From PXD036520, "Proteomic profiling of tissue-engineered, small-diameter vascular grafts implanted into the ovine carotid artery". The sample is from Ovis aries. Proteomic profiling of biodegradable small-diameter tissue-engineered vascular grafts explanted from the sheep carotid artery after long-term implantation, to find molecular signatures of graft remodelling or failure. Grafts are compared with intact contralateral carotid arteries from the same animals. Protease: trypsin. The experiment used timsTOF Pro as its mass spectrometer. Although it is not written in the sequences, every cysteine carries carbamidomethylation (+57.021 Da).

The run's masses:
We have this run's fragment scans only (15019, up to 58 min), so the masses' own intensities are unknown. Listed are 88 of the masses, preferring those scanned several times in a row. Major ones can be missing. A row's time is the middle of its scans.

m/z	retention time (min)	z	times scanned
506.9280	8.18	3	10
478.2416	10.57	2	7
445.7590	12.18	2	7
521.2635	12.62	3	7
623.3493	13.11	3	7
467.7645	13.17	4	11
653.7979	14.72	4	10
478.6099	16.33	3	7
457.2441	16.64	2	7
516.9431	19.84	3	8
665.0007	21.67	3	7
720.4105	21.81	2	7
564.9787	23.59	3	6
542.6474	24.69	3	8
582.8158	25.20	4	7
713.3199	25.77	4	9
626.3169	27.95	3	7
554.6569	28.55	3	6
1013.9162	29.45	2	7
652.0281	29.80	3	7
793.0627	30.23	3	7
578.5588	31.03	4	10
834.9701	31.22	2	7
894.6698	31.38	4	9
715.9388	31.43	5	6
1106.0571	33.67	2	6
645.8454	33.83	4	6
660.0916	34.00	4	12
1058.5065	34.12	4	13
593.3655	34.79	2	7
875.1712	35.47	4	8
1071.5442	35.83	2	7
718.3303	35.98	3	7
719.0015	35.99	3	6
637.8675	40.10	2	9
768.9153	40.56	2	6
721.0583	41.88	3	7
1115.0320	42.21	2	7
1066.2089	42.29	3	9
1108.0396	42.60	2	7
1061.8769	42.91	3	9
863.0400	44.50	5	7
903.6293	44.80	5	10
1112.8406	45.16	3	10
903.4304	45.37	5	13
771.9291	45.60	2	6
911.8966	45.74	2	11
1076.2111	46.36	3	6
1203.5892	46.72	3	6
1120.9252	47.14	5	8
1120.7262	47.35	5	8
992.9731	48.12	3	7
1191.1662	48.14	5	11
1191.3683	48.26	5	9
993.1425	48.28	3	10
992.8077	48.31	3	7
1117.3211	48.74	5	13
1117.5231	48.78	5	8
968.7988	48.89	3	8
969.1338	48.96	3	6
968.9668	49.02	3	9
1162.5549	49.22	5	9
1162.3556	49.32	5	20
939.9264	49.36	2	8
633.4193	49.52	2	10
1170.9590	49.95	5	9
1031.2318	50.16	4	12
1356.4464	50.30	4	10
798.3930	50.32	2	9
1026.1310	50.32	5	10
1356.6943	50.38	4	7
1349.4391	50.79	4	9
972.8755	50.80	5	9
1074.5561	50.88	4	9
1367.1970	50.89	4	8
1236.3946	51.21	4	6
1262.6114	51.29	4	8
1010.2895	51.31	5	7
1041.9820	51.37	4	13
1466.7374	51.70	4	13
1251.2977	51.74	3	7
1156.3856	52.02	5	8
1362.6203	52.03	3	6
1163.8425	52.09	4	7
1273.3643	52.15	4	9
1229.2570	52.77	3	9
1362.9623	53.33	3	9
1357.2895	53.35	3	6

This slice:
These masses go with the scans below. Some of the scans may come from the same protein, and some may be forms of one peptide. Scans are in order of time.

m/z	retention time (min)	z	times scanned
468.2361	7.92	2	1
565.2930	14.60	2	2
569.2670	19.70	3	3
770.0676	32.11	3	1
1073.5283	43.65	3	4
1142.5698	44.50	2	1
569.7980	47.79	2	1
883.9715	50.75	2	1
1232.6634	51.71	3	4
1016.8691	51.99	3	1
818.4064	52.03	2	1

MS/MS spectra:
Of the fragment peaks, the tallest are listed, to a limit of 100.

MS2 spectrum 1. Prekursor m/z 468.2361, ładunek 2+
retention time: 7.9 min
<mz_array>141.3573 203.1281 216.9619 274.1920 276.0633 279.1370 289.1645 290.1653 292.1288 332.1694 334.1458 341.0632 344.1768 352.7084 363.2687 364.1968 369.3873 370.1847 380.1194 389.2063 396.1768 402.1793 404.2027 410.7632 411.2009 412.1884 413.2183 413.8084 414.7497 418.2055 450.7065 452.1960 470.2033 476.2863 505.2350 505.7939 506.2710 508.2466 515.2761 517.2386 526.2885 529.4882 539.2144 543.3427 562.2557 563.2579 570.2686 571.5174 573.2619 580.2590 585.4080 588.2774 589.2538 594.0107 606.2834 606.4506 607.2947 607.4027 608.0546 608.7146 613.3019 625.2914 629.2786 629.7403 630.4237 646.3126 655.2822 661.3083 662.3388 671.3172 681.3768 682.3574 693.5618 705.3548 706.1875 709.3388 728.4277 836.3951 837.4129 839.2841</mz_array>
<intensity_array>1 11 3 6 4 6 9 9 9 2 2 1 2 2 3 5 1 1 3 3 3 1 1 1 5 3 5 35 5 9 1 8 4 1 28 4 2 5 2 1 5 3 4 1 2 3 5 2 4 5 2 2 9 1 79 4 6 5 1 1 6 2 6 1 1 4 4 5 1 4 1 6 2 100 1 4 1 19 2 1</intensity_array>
Assignments:
  289.1645 y3
  418.2055 y4
  505.2350 y5
  606.2834 y6
  705.3548 y7
  836.3951 y8
  588.2774 y6-18
  589.2538 y6-17
  344.1768 y7-18(2+)
  413.2183 b4-18
First choice: VMVTSEGGR (prob. 0.99)
From: Heparan sulfate proteoglycan 2 (HSPG2, A0AC11E6S3)

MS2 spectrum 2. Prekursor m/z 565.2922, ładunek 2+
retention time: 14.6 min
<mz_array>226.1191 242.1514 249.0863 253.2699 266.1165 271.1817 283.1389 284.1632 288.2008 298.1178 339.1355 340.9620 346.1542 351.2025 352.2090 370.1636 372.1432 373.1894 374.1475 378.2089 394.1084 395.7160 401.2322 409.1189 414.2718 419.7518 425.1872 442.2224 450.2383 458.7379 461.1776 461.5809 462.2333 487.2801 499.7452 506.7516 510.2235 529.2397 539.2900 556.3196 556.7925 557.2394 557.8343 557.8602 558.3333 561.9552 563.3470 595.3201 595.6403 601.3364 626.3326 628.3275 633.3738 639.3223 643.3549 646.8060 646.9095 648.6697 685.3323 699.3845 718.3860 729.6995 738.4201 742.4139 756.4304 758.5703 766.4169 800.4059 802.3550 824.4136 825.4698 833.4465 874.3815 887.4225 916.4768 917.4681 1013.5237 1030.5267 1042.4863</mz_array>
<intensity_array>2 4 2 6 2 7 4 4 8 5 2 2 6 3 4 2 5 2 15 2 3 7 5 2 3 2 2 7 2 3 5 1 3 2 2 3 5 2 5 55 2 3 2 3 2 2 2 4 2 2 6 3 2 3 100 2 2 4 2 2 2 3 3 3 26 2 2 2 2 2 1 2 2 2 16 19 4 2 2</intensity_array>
Assignments:
  288.2008 y2
  556.3196 y5
  643.3549 y6
  756.4304 y7
  916.4768 y8
  458.7379 y8(2+)
  1030.5267 y9
  374.1475 b3
  271.1817 y2-17
  539.2900 y5-17
  626.3326 y6-17
  738.4201 y7-18
  506.7516 y9-18(2+)
  557.2394 b5-17
  346.1542 a3
First choice: VNCISPGNIR (prob. 0.99)
From: Hydroxysteroid 17-beta dehydrogenase 14 (HSD17B14, A0AC11C305)

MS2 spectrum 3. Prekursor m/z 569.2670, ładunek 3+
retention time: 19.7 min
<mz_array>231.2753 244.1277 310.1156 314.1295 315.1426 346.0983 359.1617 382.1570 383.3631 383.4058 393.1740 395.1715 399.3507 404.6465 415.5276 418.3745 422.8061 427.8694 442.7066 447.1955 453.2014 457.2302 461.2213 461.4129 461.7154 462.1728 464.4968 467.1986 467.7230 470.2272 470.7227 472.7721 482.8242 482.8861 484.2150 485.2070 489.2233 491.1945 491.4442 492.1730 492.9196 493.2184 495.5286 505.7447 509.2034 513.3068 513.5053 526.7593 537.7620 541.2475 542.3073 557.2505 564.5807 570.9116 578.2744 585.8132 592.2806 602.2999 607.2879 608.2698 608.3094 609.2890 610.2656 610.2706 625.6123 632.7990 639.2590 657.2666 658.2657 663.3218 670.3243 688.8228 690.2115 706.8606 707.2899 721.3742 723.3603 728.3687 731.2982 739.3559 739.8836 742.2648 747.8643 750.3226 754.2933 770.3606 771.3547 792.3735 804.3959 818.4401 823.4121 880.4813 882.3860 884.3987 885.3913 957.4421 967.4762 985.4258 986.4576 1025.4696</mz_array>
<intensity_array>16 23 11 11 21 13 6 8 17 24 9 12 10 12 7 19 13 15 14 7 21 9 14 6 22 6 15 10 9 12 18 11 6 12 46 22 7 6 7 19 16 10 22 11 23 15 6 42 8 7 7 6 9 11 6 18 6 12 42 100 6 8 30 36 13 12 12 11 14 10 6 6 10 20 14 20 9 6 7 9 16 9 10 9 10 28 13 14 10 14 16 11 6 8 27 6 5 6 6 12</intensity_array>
Assignments: no assignments
First choice: none found

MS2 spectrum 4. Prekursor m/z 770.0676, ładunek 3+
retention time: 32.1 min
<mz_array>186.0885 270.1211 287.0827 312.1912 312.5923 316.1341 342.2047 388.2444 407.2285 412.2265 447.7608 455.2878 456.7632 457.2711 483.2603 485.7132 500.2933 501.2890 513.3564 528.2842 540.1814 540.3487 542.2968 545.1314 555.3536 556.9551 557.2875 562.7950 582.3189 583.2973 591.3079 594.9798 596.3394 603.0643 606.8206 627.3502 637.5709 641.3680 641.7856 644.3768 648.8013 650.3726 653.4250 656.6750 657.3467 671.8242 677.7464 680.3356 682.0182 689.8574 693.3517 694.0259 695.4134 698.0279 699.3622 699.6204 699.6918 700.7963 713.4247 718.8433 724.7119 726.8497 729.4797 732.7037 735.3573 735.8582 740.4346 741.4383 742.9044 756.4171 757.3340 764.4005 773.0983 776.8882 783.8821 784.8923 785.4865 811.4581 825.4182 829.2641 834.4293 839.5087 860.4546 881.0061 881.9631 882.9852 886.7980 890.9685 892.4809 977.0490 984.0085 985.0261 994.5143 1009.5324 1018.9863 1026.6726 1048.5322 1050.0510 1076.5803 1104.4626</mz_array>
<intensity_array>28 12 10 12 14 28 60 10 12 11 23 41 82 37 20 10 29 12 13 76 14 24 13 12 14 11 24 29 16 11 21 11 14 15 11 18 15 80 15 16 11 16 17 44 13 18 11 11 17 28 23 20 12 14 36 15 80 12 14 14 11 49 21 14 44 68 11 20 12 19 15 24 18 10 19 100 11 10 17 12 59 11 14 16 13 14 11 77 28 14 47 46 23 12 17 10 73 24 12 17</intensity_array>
Assignments:
  388.2444 y3
  756.4171 y6
  407.2285 y7(2+)
  456.7632 y8(2+)
  562.7950 y10(2+)
  591.3079 y11(2+)
  735.3573 y13(2+)
  784.8923 y14(2+)
  834.4293 y15(2+)
  890.9685 y16(2+)
  984.0085 y17(2+)
  1048.5322 y18(2+)
  342.2047 b3
  528.2842 b4
  641.3680 b5
  740.4346 b6
  839.5087 b7
  582.3189 y5-18
  583.2973 y5-17
  447.7608 y8-18(2+)
  1009.5324 y9-18
  726.8497 y13-17(2+)
  825.4182 y15-18(2+)
  881.9631 y16-18(2+)
  764.4005 p-17(3+)
  735.8582 y13(2+)+i
First choice: LVEWIVVQCGPDVGRPDRGR (prob. 0.99)
From: Transgelin (JEQ12_005955, A0A6P3EA80)

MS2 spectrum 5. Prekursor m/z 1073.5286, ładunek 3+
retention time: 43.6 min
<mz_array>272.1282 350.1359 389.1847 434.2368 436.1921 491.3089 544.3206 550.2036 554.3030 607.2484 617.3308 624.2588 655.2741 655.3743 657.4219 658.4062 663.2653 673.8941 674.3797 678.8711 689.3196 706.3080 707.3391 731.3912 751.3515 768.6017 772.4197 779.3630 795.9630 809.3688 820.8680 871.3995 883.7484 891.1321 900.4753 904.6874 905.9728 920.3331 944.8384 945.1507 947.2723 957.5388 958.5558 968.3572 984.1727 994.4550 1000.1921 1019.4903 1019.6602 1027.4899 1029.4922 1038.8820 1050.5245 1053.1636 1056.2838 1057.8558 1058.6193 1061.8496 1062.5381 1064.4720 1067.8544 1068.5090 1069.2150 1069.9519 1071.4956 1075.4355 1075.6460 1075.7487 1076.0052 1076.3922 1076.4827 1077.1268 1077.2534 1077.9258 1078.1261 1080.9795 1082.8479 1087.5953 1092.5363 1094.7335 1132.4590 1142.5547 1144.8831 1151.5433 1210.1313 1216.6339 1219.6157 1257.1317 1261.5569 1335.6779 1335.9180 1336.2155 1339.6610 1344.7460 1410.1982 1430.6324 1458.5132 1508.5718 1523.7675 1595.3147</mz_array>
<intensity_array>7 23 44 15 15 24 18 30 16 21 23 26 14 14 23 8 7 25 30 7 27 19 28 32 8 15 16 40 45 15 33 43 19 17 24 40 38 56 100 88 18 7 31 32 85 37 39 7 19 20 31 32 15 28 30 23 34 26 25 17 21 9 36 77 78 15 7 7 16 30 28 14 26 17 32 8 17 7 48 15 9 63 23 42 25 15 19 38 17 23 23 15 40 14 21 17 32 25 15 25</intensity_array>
Assignments:
  544.3206 y5
  772.4197 y7
  957.5388 y9
  617.3308 y11(2+)
  731.3912 y13(2+)
  1142.5547 y20(2+)
  1257.1317 y22(2+)
  272.1282 b3
  550.2036 b5
  706.3080 b7
  1151.5433 b11
  779.3630 b14(2+)
  1216.6339 y11-17
  820.8680 b15-18(2+)
  1067.8544 p-17(3+)
First choice: AAEDYGVTKTDMFQTVDLFEGKDLAAVQR (prob. 0.90)
From: Transgelin (JEQ12_005955, A0A6P3EA80)

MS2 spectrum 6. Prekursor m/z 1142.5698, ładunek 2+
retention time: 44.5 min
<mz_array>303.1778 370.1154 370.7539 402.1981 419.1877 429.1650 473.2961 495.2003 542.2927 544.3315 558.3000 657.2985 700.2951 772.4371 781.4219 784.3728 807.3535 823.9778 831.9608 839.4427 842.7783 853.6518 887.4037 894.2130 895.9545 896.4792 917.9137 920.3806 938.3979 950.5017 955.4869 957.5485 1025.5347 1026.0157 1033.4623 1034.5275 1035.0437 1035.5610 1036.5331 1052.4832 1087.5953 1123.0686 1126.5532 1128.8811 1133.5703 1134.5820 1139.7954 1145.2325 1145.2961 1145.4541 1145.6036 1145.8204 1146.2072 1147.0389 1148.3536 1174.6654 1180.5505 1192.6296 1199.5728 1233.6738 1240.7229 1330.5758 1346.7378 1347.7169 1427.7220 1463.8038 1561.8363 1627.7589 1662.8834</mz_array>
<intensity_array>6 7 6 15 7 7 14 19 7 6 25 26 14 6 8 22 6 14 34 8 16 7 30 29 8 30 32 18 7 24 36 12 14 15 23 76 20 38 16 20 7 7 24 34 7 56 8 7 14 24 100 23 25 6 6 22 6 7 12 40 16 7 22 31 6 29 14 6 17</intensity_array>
Against scan 5, this peptide measures about 934.44 Da lighter. Recurring here: that scan's y5, y7 and y9.
Assignments:
  303.1778 y2
  544.3315 y5
  772.4371 y7
  957.5485 y9
  1233.6738 y11
  1346.7378 y12
  1034.5275 y18(2+)
  495.2003 b4
  938.3979 b8
  1627.7589 b14
  1025.5347 y18-18(2+)
  1026.0157 y18-17(2+)
  920.3806 b8-18
  1033.4623 b9-18
  1180.5505 b10-18
  1133.5703 p-18(2+)
First choice: TDMFQTVDLFEGKDLAAVQR (prob. 0.90)
From: Transgelin (JEQ12_005955, A0A6P3EA80)

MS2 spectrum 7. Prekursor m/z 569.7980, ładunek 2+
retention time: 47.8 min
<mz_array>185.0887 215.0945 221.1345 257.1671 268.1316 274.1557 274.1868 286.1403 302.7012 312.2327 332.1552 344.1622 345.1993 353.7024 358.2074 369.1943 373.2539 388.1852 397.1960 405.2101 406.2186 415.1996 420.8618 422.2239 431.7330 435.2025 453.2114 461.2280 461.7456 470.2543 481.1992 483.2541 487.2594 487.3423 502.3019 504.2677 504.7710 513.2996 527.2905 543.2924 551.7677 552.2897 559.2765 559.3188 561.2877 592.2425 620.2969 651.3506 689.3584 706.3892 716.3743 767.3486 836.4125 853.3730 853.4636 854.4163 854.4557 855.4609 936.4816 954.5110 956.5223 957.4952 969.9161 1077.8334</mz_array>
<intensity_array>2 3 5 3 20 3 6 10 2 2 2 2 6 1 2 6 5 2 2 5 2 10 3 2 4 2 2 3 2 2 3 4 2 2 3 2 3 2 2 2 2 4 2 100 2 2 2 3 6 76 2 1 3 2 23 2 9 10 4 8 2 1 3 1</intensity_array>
Assignments:
  274.1868 y2
  373.2539 y3
  502.3019 y4
  559.3188 y5
  706.3892 y6
  353.7024 y6(2+)
  853.4636 y7
  954.5110 y8
  185.0887 b2
  286.1403 b3
  689.3584 y6-17
  936.4816 y8-18
  504.2677 y9-18(2+)
  504.7710 y9-17(2+)
  268.1316 b3-18
  415.1996 b4-18
  561.2877 p-17(2+)
  453.2114 internal-TFFG
First choice: [+42.0106]-AATFFGEVVR (prob. 0.99)
From: Proteasome assembly chaperone 1 (JEQ12_001824, A0A6P7DCJ8)

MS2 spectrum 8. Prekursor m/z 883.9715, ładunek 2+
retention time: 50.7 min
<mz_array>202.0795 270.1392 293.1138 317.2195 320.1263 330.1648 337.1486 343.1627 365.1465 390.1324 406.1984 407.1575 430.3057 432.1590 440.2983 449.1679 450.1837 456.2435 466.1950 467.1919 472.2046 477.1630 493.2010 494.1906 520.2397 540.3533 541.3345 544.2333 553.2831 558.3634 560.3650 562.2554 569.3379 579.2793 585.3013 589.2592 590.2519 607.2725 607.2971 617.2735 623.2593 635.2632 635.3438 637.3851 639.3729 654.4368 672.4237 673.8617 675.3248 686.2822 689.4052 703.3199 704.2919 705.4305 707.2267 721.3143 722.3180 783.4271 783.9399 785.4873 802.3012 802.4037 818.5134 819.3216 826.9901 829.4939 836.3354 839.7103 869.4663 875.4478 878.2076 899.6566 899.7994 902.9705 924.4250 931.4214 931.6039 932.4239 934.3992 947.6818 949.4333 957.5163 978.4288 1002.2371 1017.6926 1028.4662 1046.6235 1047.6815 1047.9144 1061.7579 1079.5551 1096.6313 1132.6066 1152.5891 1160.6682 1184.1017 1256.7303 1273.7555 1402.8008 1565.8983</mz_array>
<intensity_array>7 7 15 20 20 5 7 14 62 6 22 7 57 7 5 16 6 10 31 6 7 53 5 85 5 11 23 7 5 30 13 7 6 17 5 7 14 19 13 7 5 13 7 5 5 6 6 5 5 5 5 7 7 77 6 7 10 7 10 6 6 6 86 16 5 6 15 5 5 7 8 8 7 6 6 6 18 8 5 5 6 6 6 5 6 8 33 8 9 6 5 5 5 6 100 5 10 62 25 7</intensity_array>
Assignments:
  317.2195 y3
  705.4305 y6
  818.5134 y7
  931.6039 y8
  836.3354 b7
  949.4333 b8
  819.3216 b7-17
  931.4214 b8-18
  802.4037 b14-17(2+)
  875.4478 p-17(2+)
First choice: M[+15.9949]MTRENGILQLFVAK (prob. 0.75); or MM[+15.9949]TRENGILQLFVAK (prob. 0.15)
These differ only in where the modification sits.
From: Uncharacterized protein (JEQ12_009944, A0A836ANE1)

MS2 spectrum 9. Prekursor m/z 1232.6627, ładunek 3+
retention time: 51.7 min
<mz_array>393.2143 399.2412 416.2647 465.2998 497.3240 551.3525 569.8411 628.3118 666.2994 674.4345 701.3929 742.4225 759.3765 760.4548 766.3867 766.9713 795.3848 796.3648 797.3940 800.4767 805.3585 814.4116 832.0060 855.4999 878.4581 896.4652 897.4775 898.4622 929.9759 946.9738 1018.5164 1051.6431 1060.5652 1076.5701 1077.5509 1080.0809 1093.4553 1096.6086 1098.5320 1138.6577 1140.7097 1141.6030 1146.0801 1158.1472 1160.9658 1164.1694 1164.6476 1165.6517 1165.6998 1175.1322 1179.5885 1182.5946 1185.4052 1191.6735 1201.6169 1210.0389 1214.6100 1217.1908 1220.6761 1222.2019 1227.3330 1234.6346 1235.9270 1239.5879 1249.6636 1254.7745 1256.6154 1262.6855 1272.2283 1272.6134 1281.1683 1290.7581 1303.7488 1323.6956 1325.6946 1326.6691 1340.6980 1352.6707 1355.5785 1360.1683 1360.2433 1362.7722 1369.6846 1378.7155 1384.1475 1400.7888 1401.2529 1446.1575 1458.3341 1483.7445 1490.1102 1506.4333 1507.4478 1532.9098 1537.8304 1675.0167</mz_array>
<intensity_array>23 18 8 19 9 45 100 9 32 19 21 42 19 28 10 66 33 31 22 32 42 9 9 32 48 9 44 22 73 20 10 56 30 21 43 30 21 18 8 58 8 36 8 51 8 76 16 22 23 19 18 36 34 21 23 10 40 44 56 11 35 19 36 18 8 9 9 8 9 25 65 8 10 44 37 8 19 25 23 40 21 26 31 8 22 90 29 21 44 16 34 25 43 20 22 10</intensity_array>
Assignments: no assignments
First choice: unidentified

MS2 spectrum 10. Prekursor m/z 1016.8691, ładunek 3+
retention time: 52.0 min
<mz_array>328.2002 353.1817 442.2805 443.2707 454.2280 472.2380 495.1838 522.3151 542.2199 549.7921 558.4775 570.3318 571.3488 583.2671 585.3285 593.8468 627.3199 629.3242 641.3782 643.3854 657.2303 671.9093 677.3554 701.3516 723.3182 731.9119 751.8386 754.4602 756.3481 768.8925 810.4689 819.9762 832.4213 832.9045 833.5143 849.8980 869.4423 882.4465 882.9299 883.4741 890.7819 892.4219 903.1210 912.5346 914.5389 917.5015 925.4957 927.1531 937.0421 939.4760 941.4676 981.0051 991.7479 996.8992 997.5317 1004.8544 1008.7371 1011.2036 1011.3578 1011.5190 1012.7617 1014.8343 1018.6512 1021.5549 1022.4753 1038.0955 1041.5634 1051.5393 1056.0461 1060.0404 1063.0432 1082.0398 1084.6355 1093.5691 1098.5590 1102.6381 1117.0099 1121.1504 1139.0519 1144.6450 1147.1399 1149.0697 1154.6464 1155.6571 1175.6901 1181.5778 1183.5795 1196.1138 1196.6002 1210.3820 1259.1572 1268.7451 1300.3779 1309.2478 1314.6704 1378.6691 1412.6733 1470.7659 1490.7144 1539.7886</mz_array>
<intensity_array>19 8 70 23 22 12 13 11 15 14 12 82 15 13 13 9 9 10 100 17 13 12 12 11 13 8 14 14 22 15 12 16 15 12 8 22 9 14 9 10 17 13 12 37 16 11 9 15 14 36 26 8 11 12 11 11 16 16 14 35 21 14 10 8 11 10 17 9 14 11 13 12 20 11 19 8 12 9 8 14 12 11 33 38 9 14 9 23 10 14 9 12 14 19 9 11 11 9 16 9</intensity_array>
Assignments:
  442.2805 y4
  570.3318 y5
  641.3782 y6
  754.4602 y7
  912.5346 y9
  1041.5634 y10
  1154.6464 y11
  925.4957 y18(2+)
  1147.1399 y23(2+)
  627.3199 b5
  756.3481 b6
  869.4423 b7
  1011.5190 b9
  1098.5590 b10
  328.2002 y3-17
  810.4689 y16-18(2+)
  1181.5778 b11-18
  1490.7144 b14-18
  1011.2036 p-17(3+)
  1155.6571 y11+i
First choice: TPLWEELAASTPDPTATILEGTLAQPLGR (prob. 0.90)
From: Hydroxysteroid 17-beta dehydrogenase 14 (HSD17B14, A0AC11C305)

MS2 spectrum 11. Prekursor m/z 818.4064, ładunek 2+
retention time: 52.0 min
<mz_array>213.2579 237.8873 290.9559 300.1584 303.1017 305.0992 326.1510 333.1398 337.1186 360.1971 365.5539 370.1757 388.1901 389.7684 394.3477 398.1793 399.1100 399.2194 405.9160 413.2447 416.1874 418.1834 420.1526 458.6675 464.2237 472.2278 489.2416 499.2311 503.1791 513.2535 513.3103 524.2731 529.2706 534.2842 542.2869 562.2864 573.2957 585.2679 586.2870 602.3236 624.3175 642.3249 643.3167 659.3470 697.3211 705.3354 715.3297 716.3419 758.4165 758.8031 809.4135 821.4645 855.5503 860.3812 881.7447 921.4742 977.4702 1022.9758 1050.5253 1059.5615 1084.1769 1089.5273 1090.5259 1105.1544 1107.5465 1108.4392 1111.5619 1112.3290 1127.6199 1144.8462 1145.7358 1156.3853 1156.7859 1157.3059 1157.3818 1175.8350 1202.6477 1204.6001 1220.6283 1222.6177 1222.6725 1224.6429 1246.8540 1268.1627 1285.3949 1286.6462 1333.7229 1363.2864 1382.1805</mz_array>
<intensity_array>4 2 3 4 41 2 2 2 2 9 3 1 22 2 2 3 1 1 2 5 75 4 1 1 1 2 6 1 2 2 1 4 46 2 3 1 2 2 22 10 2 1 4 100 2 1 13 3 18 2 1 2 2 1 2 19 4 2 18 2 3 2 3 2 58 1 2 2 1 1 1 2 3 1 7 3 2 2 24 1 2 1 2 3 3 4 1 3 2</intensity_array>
Assignments:
  360.1971 y3
  489.2416 y4
  602.3236 y5
  659.3470 y6
  758.4165 y7
  921.4742 y8
  1050.5253 y9
  1107.5465 y10
  1220.6283 y11
  1333.7229 y12
  303.1017 b2
  416.1874 b3
  529.2706 b4
  586.2870 b5
  715.3297 b6
  977.4702 b8
  642.3249 y6-17
  1089.5273 y10-18
  1090.5259 y10-17
  398.1793 b3-18
  697.3211 b6-18
  860.3812 b7-18
  388.1901 a3
  809.4135 p-18(2+)
  300.1584 internal-LGE
First choice: [+42.0106]-MELLGEYVGLEGQR (prob. 0.99)
From: Uncharacterized protein (JEQ12_008000, A0A6P3EBZ4)

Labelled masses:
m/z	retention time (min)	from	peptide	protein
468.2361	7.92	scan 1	VMVTSEGGR	HSPG2
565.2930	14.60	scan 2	VNCISPGNIR	HSD17B14
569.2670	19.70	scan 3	unknown	-
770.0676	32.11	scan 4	LVEWIVVQCGPDVGRPDRGR	Transgelin (A0A6P3EA80)
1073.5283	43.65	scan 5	AAEDYGVTKTDMFQTVDLFEGKDLAAVQR	Transgelin (A0A6P3EA80)
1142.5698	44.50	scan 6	TDMFQTVDLFEGKDLAAVQR	Transgelin (A0A6P3EA80)
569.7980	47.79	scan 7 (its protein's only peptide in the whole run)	[+42.0106]-AATFFGEVVR	Proteasome assembly chaperone 1 (A0A6P7DCJ8) (rests on one peptide)
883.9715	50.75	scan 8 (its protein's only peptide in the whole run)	M[+15.9949]MTRENGILQLFVAK (site uncertain)	Uncharacterized protein (A0A836ANE1) (rests on one peptide)
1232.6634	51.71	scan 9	unknown	-
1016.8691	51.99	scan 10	TPLWEELAASTPDPTATILEGTLAQPLGR	HSD17B14
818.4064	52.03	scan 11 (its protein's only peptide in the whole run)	[+42.0106]-MELLGEYVGLEGQR	Uncharacterized protein (A0A6P3EBZ4) (rests on one peptide)

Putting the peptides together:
- Scans 2 and 10: 2 peptides of Hydroxysteroid 17-beta dehydrogenase 14 (HSD17B14, A0AC11C305). These scans cover residues 179-217 of its 270 residues.
- Scans 4, 5 and 6: 3 peptides of Transgelin (JEQ12_005955, A0A6P3EA80). These scans cover residues 30-49 and 100-128 of its 201 residues.